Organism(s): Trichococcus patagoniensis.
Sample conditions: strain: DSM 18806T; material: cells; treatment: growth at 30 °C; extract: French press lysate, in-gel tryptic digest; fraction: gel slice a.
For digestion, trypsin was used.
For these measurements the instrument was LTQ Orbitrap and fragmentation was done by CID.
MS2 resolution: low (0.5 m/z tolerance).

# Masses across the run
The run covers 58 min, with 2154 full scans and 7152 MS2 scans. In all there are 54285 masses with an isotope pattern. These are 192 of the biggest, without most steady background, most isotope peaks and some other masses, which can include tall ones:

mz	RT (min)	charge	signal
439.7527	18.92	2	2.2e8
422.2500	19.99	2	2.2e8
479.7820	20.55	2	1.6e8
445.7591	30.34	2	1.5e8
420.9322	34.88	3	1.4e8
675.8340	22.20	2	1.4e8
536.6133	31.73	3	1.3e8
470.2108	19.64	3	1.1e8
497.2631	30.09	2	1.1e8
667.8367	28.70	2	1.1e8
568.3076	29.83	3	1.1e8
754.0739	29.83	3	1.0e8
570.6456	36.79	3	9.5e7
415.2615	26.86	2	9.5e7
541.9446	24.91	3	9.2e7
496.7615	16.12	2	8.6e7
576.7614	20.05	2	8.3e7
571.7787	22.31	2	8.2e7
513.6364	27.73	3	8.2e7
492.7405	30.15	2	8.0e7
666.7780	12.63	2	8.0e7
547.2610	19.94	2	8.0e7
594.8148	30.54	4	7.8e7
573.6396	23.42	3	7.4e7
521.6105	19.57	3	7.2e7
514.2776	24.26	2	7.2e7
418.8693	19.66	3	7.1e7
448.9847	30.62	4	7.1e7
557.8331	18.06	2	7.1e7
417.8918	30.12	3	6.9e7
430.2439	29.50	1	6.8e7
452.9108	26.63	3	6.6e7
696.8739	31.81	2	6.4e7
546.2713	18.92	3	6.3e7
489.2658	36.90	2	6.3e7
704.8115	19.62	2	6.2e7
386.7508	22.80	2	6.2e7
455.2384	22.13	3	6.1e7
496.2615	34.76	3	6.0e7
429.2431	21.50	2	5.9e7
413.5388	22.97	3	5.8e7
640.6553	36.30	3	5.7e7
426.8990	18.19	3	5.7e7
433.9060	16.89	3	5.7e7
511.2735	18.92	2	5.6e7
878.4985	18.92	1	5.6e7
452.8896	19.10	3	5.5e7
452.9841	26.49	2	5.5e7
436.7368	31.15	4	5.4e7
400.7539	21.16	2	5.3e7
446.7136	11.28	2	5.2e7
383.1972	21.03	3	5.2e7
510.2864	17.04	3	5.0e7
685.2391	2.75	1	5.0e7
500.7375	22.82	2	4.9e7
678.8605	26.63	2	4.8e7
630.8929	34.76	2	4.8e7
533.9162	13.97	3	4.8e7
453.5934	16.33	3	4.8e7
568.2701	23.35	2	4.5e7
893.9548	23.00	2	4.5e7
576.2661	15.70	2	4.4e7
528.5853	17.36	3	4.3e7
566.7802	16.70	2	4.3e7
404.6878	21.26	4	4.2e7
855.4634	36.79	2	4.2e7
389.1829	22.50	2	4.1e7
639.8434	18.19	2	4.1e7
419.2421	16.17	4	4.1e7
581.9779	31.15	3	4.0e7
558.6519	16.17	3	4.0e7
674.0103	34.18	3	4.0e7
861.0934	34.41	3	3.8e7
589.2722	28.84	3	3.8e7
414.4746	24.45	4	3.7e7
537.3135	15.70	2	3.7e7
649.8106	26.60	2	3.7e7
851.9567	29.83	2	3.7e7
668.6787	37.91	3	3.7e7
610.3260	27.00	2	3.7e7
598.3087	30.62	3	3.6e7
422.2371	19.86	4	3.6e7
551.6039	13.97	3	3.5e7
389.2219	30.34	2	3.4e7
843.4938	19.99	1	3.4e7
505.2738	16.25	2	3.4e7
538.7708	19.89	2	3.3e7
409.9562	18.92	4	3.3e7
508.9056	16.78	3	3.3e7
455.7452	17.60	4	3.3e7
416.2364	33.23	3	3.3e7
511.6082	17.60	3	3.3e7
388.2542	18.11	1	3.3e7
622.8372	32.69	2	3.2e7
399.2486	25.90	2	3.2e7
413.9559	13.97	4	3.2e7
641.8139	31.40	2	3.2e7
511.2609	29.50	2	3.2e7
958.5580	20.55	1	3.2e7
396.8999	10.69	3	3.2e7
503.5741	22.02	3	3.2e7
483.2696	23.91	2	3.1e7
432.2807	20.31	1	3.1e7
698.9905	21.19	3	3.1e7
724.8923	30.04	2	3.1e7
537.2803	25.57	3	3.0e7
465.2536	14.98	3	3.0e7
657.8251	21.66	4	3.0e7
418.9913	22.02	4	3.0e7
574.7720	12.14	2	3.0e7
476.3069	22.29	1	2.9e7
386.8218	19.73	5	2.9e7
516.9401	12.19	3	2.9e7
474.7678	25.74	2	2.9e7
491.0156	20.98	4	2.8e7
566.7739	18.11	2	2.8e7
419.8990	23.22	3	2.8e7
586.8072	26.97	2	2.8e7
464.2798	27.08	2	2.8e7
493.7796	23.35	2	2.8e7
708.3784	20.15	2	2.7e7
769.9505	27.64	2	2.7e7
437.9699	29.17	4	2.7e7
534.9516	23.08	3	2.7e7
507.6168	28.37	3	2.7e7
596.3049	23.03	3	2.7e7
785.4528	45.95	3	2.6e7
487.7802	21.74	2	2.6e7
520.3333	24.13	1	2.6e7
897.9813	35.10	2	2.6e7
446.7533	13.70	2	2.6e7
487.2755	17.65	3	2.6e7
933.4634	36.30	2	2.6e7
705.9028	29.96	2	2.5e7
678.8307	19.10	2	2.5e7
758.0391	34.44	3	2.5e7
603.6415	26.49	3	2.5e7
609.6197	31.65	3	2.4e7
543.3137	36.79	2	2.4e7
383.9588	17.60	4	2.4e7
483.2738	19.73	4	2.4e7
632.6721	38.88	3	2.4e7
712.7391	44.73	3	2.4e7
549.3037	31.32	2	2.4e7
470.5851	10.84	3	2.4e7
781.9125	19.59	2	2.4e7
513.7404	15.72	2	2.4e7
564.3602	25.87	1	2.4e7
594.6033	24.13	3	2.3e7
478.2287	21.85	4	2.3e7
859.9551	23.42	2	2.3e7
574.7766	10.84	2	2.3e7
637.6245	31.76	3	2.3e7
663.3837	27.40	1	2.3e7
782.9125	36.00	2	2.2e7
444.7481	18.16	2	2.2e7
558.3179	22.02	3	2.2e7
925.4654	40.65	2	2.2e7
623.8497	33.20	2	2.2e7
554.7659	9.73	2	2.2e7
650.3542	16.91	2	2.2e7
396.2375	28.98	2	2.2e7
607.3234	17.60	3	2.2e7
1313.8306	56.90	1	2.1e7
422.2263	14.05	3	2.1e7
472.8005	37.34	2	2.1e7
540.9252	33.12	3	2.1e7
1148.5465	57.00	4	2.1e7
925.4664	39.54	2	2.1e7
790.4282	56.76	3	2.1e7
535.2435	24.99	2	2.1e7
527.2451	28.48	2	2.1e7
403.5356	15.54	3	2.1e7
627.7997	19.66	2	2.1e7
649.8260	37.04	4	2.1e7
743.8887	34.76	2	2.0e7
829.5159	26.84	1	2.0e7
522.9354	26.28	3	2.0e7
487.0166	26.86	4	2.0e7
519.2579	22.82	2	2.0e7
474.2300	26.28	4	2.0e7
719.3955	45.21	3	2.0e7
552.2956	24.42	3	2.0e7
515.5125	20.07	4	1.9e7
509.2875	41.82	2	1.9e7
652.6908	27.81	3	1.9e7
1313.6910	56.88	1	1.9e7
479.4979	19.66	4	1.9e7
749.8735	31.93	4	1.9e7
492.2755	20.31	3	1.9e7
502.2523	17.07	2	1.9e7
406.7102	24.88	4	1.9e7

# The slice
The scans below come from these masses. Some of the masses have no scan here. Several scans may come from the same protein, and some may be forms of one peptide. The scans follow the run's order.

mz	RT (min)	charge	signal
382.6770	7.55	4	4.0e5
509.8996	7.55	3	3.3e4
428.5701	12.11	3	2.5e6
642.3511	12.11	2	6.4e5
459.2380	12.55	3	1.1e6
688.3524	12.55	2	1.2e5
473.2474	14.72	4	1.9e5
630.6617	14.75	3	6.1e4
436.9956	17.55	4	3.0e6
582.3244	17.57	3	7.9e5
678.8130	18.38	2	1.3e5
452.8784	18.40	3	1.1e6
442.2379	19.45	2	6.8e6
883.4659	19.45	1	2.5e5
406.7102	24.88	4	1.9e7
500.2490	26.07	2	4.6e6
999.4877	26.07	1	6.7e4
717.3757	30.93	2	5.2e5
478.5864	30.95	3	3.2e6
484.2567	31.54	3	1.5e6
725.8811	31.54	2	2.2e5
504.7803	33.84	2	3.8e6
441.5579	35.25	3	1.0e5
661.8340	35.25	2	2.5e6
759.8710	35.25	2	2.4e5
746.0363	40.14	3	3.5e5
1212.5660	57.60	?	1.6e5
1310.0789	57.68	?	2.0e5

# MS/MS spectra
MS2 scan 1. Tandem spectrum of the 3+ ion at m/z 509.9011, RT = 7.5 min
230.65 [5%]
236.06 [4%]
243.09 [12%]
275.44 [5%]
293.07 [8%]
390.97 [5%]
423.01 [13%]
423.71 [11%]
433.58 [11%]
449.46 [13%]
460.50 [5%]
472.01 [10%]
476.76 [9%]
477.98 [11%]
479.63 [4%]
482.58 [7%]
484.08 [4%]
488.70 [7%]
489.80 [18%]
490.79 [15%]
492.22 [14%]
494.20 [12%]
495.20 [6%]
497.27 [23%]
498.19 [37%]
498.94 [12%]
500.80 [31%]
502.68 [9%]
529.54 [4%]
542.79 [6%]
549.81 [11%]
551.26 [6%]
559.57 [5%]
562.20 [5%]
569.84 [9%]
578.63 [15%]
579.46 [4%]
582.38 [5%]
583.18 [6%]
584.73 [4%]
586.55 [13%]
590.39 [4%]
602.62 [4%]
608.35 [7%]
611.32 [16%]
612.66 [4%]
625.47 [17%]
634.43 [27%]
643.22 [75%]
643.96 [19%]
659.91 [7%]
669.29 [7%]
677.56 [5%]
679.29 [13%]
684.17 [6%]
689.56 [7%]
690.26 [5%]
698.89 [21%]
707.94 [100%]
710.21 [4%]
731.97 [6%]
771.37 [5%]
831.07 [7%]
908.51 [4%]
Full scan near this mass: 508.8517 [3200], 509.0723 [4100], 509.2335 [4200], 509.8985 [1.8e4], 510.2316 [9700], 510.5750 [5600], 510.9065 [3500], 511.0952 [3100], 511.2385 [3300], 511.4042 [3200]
Explained peaks:
b2 243.09
b7^2+ 423.01
b9^2+ 500.80
y10^2+ 578.63
y11-18^2+ 634.43
y11^2+ 643.22
y12-18^2+ 698.89
y12^2+ 707.94
y7 771.37
y8 908.51
Proposed peptides:
1) IEEM(+15.99)THSVGHSER | 99%

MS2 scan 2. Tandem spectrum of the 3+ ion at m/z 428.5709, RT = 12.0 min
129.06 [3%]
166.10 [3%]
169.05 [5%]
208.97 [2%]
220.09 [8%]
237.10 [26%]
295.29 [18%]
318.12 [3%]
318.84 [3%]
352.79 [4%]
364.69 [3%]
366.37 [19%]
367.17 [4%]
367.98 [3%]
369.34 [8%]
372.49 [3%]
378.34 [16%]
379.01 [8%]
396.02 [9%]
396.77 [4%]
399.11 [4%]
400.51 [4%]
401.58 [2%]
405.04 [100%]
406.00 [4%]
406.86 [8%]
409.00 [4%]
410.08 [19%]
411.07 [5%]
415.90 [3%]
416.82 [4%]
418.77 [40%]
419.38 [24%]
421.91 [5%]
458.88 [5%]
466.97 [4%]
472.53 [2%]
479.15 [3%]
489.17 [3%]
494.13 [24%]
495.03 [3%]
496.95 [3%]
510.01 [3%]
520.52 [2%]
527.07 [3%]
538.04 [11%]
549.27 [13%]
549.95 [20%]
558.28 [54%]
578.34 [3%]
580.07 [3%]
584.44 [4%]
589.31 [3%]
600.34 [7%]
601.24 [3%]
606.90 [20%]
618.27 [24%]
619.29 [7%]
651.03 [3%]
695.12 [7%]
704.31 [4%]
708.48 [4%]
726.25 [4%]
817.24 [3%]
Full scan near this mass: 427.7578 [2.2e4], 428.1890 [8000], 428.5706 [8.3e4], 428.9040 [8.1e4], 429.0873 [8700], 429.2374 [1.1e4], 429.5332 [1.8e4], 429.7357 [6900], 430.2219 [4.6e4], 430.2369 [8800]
Explained peaks:
b2 169.05
y5^2+ 295.29
y6^2+ 352.79
y11^3+ 405.04
y8^2+ 458.88
y9^2+ 494.13
y10-18^2+ 549.27
y10^2+ 558.28
y5 589.31
y11^2+ 606.90
y6 704.31
Proposed peptides:
1) APQAVIDGEKQK | 99%

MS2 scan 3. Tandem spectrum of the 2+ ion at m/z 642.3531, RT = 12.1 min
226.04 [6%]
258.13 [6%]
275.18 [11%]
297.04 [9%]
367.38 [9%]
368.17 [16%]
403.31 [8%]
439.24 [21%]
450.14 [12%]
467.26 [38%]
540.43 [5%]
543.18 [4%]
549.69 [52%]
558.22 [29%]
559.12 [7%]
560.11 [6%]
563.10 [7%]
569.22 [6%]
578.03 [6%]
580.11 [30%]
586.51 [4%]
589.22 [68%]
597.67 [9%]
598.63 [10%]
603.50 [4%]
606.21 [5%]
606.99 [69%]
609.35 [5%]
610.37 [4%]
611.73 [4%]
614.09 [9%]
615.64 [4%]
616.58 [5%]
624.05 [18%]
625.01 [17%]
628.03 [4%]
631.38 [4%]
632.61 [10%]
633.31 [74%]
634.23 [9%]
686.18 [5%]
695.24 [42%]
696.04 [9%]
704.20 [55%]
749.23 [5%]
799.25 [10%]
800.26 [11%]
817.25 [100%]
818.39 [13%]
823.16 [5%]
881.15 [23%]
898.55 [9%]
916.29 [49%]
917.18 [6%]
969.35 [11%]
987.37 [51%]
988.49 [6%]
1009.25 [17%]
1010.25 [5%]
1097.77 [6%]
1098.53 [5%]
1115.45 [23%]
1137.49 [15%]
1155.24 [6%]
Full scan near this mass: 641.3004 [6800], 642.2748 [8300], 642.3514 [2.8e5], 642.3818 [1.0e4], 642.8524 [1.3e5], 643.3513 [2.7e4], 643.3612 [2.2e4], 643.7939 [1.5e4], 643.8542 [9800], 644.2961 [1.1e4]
Same neutral mass as scan 2, in a different charge state and at about the same time. Shared peaks include that scan's y5, y6, y10^2+ and y11^2+.
Explained peaks:
y2-17 258.13
y2 275.18
b3 297.04
b4 368.17
y3 403.31
a5 439.24
b5-17 450.14
b5 467.26
y10^2+ 558.22
b6-17 563.10
b6 580.11
y5 589.22
y11-18^2+ 597.67
y11^2+ 606.99
precursor-18^2+ 633.31
y6-18 686.18
b7 695.24
b7 iso1 696.04
y6 704.20
y7-18 799.25
y7-17 800.26
y7 817.25
y7 iso1 818.39
b9 881.15
y8 916.29
y8 iso1 917.18
y9-18 969.35
y9 987.37
y9 iso1 988.49
b10 1009.25
b10 iso1 1010.25
y10 1115.45
b11 1137.49
Proposed peptides:
1) APQAVIDGEKQK | 99%

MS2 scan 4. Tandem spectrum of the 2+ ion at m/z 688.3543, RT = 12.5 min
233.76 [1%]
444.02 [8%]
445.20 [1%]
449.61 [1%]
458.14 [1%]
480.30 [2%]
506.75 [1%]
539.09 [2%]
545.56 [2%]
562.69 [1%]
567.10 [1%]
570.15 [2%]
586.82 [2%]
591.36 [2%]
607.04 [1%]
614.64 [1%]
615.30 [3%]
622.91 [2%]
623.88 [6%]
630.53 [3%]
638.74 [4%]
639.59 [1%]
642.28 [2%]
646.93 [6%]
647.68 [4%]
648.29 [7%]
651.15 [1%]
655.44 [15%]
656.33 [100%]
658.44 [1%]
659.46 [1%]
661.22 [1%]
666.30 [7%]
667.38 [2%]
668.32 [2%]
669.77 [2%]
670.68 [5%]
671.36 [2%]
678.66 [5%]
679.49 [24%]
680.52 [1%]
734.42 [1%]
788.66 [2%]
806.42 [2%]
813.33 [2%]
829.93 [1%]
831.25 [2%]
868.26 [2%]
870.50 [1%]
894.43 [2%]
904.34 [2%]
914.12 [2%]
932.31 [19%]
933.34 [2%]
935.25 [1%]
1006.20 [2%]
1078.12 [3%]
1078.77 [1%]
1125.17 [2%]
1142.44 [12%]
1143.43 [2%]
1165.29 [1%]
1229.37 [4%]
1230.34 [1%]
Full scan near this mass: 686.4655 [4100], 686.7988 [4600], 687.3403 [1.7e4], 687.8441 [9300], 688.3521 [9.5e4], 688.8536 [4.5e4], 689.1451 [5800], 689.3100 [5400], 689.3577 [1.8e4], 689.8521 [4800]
Explained peaks:
y4 444.02
y4 iso1 445.20
b11^2+ 615.30
precursor-18^2+ 679.49
b7 831.25
b8-18 914.12
b8 932.31
b8 iso1 933.34
y9 1006.20
b10 1142.44
b10 iso1 1143.43
b11 1229.37
b11 iso1 1230.34
Proposed peptides:
1) NVRAEM(+15.99)NTPLSK | 99%

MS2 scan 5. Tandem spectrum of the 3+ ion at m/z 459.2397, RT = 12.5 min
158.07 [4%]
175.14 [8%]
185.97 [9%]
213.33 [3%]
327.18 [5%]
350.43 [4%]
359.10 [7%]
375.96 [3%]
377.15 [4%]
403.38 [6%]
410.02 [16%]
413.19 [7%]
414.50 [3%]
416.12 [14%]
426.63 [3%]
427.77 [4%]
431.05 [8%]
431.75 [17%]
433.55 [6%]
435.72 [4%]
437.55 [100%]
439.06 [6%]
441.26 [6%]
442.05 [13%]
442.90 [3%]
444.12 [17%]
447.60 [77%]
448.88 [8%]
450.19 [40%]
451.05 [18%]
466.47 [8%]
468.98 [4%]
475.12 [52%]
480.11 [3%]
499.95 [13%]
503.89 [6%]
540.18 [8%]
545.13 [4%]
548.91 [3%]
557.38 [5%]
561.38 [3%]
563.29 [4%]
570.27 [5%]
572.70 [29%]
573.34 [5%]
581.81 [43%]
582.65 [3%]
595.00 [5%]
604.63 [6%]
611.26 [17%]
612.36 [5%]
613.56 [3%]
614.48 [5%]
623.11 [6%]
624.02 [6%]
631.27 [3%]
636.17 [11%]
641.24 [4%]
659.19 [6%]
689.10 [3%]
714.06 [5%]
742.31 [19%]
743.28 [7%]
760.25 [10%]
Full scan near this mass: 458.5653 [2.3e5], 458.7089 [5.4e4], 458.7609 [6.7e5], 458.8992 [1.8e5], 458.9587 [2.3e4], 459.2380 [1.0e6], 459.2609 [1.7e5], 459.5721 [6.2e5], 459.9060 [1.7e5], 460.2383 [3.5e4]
Explained peaks:
b3^2+ or a2 185.97
b7^2+ 416.12
b4 441.26
y4 444.12
b8^2+ 466.47
b5 570.27
y10^2+ 581.81
Proposed peptides:
1) NVRAEM(+15.99)NTPLSK | 99%

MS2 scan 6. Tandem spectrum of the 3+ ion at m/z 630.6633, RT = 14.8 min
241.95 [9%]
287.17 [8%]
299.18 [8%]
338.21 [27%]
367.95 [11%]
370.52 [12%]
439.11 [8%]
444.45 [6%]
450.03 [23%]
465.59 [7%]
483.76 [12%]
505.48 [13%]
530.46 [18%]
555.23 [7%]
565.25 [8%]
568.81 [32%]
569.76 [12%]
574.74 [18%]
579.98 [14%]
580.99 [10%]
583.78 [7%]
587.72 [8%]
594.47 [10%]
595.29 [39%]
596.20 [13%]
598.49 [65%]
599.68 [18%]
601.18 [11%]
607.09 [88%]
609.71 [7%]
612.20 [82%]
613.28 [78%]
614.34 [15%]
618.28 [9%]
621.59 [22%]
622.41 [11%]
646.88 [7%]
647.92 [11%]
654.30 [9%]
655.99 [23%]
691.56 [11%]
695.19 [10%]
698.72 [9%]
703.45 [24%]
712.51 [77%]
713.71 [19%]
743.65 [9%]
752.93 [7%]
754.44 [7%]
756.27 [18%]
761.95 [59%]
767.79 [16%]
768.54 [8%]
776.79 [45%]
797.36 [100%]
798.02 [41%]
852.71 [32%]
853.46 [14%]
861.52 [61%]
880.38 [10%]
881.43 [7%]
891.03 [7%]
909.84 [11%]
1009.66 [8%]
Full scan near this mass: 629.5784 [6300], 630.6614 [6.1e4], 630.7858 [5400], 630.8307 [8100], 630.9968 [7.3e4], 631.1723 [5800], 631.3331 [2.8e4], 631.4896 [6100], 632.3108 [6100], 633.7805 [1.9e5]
Against scan 3, the neutral mass is about 606.28 Da heavier. Recurring here: scan 3's b7. Moved by the same mass, divided by the ion's charge: that scan's y10^2+ to 861.52 (y15^2+ here), y11^2+ to 909.84 (y16^2+ here).
Explained peaks:
y2 338.21
y8^2+ or b10^2+ 505.48
y15^3+ 574.74
y10^2+ 598.49
y16^3+ 607.09
y11-18^2+ 646.88
y11^2+ 655.99
b7 695.19
b14-18^2+ or y12-18^2+ 703.45
y12^2+ or b14^2+ 712.51
y13-18^2+ 752.93
y13^2+ 761.95
b15^2+ 776.79
y14^2+ 797.36
y15^2+ 861.52
y16^2+ 909.84
y8 or b10 1009.66
Proposed peptides:
1) APQAVIDGEKQKGTEYR | 99%

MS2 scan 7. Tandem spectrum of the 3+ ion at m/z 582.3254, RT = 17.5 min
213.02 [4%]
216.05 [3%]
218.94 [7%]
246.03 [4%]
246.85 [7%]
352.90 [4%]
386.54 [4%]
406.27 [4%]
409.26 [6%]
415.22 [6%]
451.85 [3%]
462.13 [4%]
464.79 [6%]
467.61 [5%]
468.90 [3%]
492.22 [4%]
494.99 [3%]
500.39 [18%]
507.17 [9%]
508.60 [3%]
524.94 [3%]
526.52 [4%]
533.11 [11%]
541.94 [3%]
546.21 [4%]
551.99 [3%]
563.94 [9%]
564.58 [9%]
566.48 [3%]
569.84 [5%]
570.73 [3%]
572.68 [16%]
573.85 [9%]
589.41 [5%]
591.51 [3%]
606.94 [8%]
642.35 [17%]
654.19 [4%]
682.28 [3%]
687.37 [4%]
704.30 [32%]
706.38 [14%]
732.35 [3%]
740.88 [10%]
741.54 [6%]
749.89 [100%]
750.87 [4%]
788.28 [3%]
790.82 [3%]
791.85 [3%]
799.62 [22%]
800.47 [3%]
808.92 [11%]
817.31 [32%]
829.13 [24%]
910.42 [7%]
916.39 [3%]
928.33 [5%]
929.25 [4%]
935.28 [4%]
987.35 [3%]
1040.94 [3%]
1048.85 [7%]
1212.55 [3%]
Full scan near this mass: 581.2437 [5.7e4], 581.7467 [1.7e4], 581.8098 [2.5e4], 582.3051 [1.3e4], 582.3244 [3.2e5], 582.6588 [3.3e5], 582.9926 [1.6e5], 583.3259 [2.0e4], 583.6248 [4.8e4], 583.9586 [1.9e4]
Compared with scan 3, this peptide measures about 461.26 Da heavier. Recurring here: scan 3's y6, y7, y8 and y9. Moved by the same mass: scan 3's b4 to 829.13 (b8 here), b5 to 928.33 (b9 here).
Explained peaks:
a2 218.94
b2 246.85
b8^2+ 415.22
b4 462.13
b9^2+ 464.79
y14^3+ 500.39
b5 533.11
y12^2+ 642.35
y6 704.30
y13^2+ 706.38
y14-18^2+ 740.88
y14^2+ 749.89
y15^2+ or b15^2+ 799.62
y7 817.31
b8 829.13
y8 916.39
b9 928.33
y9 987.35
y11 1212.55
Proposed peptides:
1) FVSKAPQAVIDGEKQK | 99%

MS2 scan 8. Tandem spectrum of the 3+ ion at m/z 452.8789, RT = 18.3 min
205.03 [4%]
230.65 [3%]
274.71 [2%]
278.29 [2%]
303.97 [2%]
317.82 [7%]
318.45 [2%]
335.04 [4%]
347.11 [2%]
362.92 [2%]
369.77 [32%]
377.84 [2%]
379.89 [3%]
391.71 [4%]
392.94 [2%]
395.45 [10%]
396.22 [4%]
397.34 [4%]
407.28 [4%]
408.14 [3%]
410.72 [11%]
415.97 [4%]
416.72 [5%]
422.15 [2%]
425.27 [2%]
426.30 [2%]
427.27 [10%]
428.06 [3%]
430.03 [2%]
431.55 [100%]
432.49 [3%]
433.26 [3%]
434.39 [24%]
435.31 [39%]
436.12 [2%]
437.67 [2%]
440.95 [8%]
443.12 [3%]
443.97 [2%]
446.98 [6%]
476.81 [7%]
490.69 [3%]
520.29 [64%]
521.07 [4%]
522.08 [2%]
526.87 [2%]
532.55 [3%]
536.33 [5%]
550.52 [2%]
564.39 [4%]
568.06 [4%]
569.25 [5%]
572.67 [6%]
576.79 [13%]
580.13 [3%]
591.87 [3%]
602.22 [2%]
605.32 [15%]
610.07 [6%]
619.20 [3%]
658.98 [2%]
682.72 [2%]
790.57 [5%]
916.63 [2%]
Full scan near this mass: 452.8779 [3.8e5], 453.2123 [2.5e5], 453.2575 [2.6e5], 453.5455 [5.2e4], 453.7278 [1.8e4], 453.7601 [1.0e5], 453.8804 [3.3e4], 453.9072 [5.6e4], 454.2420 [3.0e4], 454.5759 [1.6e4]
Explained peaks:
b2 205.03
y5^2+ 369.77
b7^2+ 391.71
y6^2+ 427.27
y7^2+ 476.81
y8^2+ 520.29
y9^2+ 576.79
b10^2+ 591.87
y10^2+ 605.32
b6 619.20
Proposed peptides:
1) M(+15.99)GISVDYDRER | 99%

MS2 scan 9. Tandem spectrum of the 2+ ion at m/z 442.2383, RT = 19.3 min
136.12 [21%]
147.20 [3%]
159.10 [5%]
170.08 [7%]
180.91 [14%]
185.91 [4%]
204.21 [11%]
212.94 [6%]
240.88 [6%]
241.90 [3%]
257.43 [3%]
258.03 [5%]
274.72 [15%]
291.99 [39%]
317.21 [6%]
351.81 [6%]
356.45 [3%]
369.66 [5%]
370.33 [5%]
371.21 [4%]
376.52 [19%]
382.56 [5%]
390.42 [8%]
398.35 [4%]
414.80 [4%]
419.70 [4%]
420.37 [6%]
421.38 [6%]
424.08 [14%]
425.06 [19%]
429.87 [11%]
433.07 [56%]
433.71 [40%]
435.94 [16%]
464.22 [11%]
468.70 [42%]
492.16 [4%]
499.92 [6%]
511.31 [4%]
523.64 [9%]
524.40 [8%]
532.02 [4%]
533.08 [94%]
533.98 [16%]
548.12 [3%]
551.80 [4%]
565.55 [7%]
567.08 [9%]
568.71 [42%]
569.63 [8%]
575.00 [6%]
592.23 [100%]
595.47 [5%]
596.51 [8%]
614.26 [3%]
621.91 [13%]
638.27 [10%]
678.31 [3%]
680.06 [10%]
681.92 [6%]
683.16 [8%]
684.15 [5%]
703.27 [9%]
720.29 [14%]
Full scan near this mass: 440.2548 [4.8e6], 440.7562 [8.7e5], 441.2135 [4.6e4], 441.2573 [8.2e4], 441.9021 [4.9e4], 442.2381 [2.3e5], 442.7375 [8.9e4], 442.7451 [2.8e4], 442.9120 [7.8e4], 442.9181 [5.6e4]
Explained peaks:
b2 291.99
y3 317.21
precursor-18^2+ 433.07
y4 464.22
b4 567.08
y5 592.23
y6-17 703.27
y6 720.29
Proposed peptides:
1) YQQFIGK | 99%

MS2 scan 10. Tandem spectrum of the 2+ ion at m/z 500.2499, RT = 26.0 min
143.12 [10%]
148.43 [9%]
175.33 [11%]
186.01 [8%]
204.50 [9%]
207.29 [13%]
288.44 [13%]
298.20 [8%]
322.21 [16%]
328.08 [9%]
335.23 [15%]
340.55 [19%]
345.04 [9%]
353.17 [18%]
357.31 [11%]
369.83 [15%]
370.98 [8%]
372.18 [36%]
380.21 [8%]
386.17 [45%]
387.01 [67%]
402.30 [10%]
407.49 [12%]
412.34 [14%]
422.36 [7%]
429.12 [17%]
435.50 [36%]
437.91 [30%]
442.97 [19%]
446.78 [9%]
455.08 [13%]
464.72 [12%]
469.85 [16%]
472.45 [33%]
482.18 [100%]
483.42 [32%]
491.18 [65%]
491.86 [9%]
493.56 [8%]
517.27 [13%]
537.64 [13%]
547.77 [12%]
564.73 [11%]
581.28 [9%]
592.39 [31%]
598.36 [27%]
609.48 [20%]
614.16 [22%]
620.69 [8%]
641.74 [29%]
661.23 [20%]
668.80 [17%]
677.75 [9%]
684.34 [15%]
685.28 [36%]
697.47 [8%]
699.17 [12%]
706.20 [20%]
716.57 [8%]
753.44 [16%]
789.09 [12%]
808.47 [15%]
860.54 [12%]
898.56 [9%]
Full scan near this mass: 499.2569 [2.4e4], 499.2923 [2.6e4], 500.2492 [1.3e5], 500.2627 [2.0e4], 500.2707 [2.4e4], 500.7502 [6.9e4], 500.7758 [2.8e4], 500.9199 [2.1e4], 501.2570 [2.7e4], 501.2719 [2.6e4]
Explained peaks:
y1 175.33
b2 186.01
b3-17 298.20
y2 322.21
b4 402.30
y3 435.50
y7^2+ 464.72
precursor-18^2+ 491.18
y4-17 581.28
y4 598.36
b6-17 661.23
y5 685.28
Proposed peptides:
1) ANESYIFR | 95%

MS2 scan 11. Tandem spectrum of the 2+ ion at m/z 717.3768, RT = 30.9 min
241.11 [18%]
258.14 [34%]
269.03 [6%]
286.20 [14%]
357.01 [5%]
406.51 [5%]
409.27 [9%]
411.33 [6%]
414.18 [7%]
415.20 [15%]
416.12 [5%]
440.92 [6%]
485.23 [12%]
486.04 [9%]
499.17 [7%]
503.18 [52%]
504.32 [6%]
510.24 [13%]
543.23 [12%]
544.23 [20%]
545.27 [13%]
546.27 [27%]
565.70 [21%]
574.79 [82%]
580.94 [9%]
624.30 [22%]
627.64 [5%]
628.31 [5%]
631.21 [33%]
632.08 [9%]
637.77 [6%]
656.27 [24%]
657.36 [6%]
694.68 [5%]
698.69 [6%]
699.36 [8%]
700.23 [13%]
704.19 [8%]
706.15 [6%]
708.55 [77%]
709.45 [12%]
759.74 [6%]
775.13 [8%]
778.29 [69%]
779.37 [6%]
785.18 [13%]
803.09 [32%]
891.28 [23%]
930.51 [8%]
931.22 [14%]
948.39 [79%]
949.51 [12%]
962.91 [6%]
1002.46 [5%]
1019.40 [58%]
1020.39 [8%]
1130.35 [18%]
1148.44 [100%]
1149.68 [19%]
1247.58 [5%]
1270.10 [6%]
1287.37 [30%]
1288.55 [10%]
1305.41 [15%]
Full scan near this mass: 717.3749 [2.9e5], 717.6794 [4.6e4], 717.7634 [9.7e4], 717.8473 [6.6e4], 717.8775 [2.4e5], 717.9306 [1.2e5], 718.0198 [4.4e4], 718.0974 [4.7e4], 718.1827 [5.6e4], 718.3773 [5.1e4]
Explained peaks:
a2 258.14
b2-17 269.03
b2 286.20
b3 415.20
b3 iso1 416.12
y5-18 485.23
y5 503.18
y5 iso1 504.32
y10^2+ 510.24
b5 543.23
y11-18^2+ 565.70
y11^2+ 574.79
y12^2+ 624.30
a6 628.31
y6 631.21
y6 iso1 632.08
b6 656.27
b6 iso1 657.36
precursor-18^2+ 708.55
y7 778.29
y7 iso1 779.37
b7-18 785.18
b7 803.09
y8 891.28
b8 or y9-17 931.22
y9 948.39
y9 iso1 949.51
y10-17 1002.46
y10 1019.40
y10 iso1 1020.39
y11 1148.44
y12 1247.58
b12 1287.37
b12 iso1 1288.55
Proposed peptides:
1) WVEAGLFKPSGDK | 99%

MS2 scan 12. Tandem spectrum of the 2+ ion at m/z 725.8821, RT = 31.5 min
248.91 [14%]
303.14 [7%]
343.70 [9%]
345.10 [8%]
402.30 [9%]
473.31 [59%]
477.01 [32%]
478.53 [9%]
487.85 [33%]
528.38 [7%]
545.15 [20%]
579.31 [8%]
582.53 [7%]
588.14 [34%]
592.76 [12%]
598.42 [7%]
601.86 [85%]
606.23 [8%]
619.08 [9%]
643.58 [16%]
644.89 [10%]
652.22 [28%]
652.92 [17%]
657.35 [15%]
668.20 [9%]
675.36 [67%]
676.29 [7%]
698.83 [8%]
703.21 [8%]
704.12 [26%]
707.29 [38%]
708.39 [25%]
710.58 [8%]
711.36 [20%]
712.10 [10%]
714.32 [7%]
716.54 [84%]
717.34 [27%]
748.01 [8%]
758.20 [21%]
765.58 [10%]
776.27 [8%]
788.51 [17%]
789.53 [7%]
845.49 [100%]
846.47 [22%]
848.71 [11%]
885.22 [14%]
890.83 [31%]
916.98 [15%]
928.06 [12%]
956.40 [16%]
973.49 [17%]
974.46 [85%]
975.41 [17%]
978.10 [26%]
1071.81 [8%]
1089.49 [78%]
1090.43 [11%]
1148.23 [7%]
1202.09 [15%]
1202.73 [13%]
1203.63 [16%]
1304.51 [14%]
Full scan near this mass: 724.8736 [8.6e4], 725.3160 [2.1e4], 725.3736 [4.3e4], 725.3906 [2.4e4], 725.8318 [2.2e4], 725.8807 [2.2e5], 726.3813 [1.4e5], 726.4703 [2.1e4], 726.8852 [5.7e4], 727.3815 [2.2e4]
Explained peaks:
b2 248.91
y2 303.14
b3-17 345.10
y3 402.30
y4 473.31
b4 477.01
y9^2+ 487.85
y10^2+ 545.15
y5 588.14
y11^2+ 601.86
b5 606.23
y12^2+ 652.22
y6-18 657.35
y6 675.36
y6 iso1 676.29
precursor-18^2+ 716.54
b7-18 758.20
b7 776.27
y7 788.51
y7 iso1 789.53
y8 845.49
y8 iso1 846.47
y9-18 956.40
y9 974.46
y9 iso1 975.41
y10 1089.49
y10 iso1 1090.43
y11 1202.73
b12 1304.51
Proposed peptides:
1) FTLDEGLSDAVRK | 99%

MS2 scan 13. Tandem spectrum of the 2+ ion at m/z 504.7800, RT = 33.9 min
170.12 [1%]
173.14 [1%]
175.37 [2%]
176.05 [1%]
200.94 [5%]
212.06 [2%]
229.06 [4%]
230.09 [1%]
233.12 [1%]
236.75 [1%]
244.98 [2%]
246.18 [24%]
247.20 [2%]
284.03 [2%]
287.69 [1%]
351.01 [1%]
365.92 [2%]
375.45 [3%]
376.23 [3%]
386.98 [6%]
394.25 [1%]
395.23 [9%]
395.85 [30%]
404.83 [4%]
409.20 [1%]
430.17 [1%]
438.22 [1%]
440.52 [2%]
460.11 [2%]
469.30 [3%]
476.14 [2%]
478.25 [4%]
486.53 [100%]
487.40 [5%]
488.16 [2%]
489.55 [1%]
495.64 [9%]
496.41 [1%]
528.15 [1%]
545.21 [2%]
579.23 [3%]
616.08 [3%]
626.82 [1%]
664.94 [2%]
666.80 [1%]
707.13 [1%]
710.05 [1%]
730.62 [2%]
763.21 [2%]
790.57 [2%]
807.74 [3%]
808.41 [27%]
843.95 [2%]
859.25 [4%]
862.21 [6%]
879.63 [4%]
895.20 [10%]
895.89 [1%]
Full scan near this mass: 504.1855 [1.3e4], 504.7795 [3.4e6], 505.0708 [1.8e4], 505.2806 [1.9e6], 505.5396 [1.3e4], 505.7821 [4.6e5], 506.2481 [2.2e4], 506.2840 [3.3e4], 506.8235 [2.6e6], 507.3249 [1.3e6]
Explained peaks:
b2 200.94
y2-17 229.06
y2 246.18
y6-18^2+ 395.85
y6^2+ 404.83
precursor-18^2+ 495.64
y4 579.23
b5 616.08
b6 763.21
y6 808.41
b7 862.21
y7 895.20
Proposed peptides:
1) ISTQWFVK | 99%

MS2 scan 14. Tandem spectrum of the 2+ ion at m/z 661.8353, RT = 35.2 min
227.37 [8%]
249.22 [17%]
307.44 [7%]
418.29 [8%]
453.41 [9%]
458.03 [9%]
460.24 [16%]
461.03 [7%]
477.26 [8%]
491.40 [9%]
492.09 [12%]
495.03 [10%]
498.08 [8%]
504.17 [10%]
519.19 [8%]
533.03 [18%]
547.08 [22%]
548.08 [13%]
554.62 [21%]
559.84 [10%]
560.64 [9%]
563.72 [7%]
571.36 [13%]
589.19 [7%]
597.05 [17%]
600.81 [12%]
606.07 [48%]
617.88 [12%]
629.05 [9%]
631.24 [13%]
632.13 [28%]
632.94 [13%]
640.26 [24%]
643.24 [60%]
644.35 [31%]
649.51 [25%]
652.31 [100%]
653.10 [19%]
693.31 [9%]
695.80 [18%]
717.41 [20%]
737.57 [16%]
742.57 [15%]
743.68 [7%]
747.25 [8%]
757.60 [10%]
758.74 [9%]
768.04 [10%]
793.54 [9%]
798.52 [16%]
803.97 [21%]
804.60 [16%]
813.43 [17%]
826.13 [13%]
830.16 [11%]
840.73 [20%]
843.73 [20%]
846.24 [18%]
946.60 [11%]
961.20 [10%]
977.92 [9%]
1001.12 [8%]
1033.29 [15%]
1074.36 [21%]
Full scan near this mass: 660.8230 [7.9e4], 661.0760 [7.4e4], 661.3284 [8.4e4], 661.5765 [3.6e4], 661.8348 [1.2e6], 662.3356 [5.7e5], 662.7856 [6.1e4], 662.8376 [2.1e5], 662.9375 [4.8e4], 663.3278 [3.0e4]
Compared with scan 12, the neutral mass is about 128.09 Da lighter. Shared peaks include scan 12's b4 and b5. Shifted by that mass: scan 12's y5 to 460.24 (y4 here), y6 to 547.08 (y5 here), y8 to 717.41 (y7 here), y9 to 846.24 (y8 here), y10 to 961.20 (y9 here).
Explained peaks:
y4 460.24
b4 477.26
y5 547.08
b5-17 589.19
b5 606.07
y6-17 643.24
y6-17 iso1 644.35
y7 717.41
y8 846.24
y9 961.20
y10 1074.36
Proposed peptides:
1) FTLDEGLSDAVR | 99%

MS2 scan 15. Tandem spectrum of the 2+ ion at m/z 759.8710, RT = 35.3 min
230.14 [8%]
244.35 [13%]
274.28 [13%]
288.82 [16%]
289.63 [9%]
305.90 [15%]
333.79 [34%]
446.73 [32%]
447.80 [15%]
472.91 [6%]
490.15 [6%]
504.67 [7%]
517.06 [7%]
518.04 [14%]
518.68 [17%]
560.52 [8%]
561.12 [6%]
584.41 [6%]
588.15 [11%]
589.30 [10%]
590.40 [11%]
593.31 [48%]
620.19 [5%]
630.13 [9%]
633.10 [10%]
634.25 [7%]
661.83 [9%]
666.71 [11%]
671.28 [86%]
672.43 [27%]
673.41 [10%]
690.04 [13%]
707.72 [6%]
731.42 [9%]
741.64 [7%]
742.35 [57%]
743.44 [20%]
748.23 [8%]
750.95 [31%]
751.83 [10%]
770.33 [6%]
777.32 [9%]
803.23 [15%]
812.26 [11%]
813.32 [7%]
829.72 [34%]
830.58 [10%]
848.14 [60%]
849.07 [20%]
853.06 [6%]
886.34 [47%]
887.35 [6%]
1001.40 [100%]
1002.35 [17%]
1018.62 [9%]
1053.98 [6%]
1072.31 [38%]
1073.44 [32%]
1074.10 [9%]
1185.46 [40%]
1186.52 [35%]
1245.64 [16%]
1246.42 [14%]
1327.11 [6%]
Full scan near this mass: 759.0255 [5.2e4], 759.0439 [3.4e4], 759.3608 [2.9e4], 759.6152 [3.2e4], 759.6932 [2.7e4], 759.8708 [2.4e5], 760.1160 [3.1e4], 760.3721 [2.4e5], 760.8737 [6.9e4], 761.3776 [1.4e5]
Explained peaks:
y2 274.28
a2 305.90
b2 333.79
a4 490.15
y4 517.06
b4 518.04
y12-18^2+ 584.41
y12^2+ 593.31
b5 633.10
y13^2+ 666.71
y6 671.28
y6 iso1 672.43
b6 690.04
y7 742.35
y7 iso1 743.44
precursor-18^2+ 750.95
b7 777.32
y8-17 812.26
y8-17 iso1 813.32
b8 848.14
b8 iso1 849.07
y9 886.34
y9 iso1 887.35
y10 1001.40
y11 1072.31
y11 iso1 1073.44
y12 1185.46
y12 iso1 1186.52
b12 1245.64
Proposed peptides:
1) WFLAN(+0.98)GSAPGQDVR | 99%

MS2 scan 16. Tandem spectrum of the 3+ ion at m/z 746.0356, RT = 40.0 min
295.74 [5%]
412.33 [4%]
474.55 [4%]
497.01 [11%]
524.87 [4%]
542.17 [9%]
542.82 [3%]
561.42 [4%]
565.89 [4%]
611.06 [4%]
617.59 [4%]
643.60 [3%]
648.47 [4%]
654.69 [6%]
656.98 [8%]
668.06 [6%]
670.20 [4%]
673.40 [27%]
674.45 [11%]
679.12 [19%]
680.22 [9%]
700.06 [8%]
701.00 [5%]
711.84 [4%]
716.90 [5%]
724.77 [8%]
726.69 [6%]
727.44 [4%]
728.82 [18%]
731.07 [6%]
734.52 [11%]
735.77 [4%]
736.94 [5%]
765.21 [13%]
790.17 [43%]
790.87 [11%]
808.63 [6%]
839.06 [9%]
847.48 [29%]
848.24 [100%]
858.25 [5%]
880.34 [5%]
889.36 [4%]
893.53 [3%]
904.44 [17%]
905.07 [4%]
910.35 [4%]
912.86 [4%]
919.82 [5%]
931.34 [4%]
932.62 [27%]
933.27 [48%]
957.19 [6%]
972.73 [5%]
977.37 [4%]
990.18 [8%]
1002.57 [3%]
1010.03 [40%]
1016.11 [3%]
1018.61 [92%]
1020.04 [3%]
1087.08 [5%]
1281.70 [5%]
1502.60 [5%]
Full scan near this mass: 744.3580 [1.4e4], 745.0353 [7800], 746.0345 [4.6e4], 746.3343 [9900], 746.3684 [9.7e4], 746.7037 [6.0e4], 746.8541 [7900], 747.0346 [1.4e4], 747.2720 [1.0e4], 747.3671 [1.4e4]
Explained peaks:
b6 542.17
y10^2+ 561.42
y19-18^3+ 673.40
y7 765.21
y14^2+ 790.17
y15-18^2+ 839.06
y15^2+ 848.24
y8 893.53
y16^2+ 904.44
y17^2+ 933.27
y18^2+ 990.18
b10 1016.11
y19^2+ 1018.61
Proposed peptides:
1) SLGNGIDPM(+15.99)DVVEKYGADALR | 99%

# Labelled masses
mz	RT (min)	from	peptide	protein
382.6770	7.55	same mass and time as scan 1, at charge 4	IEEM(+15.99)THSVGHSER	valS
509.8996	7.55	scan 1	IEEM(+15.99)THSVGHSER	valS
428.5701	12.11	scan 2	APQAVIDGEKQK	valS
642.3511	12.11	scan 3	APQAVIDGEKQK	valS
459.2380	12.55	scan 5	NVRAEM(+15.99)NTPLSK	valS
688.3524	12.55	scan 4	NVRAEM(+15.99)NTPLSK	valS
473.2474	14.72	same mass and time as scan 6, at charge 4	APQAVIDGEKQKGTEYR	valS
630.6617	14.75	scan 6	APQAVIDGEKQKGTEYR	valS
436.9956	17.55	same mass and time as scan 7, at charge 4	FVSKAPQAVIDGEKQK	valS
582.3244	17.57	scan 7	FVSKAPQAVIDGEKQK	valS
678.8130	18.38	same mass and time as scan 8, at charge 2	M(+15.99)GISVDYDRER	valS
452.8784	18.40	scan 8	M(+15.99)GISVDYDRER	valS
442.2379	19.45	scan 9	YQQFIGK	valS
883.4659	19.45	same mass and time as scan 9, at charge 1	YQQFIGK	valS
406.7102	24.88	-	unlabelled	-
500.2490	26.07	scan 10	ANESYIFR	valS
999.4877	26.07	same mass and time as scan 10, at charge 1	ANESYIFR	valS
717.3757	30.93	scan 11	WVEAGLFKPSGDK	valS
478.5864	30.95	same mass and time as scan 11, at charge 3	WVEAGLFKPSGDK	valS
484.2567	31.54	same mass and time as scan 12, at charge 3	FTLDEGLSDAVRK	valS
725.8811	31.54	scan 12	FTLDEGLSDAVRK	valS
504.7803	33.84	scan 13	ISTQWFVK	valS
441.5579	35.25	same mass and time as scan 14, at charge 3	FTLDEGLSDAVR	valS
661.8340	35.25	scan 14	FTLDEGLSDAVR	valS
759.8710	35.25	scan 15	WFLAN(+0.98)GSAPGQDVR	valS
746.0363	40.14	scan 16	SLGNGIDPM(+15.99)DVVEKYGADALR	valS
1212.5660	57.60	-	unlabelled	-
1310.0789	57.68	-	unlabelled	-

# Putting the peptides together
- Scans 1, 2, 3, 4, 5, 6, 7, 8, 9, 10, 11, 12, 13, 14, 15 and 16: 14 peptides of Valine--tRNA ligase (valS, A0A2T5IR62). These scans cover residues 24-36, 137-160, 241-247, 338-350, 359-366, 528-562, 738-749, 768-775 and 844-864 of its 882 residues.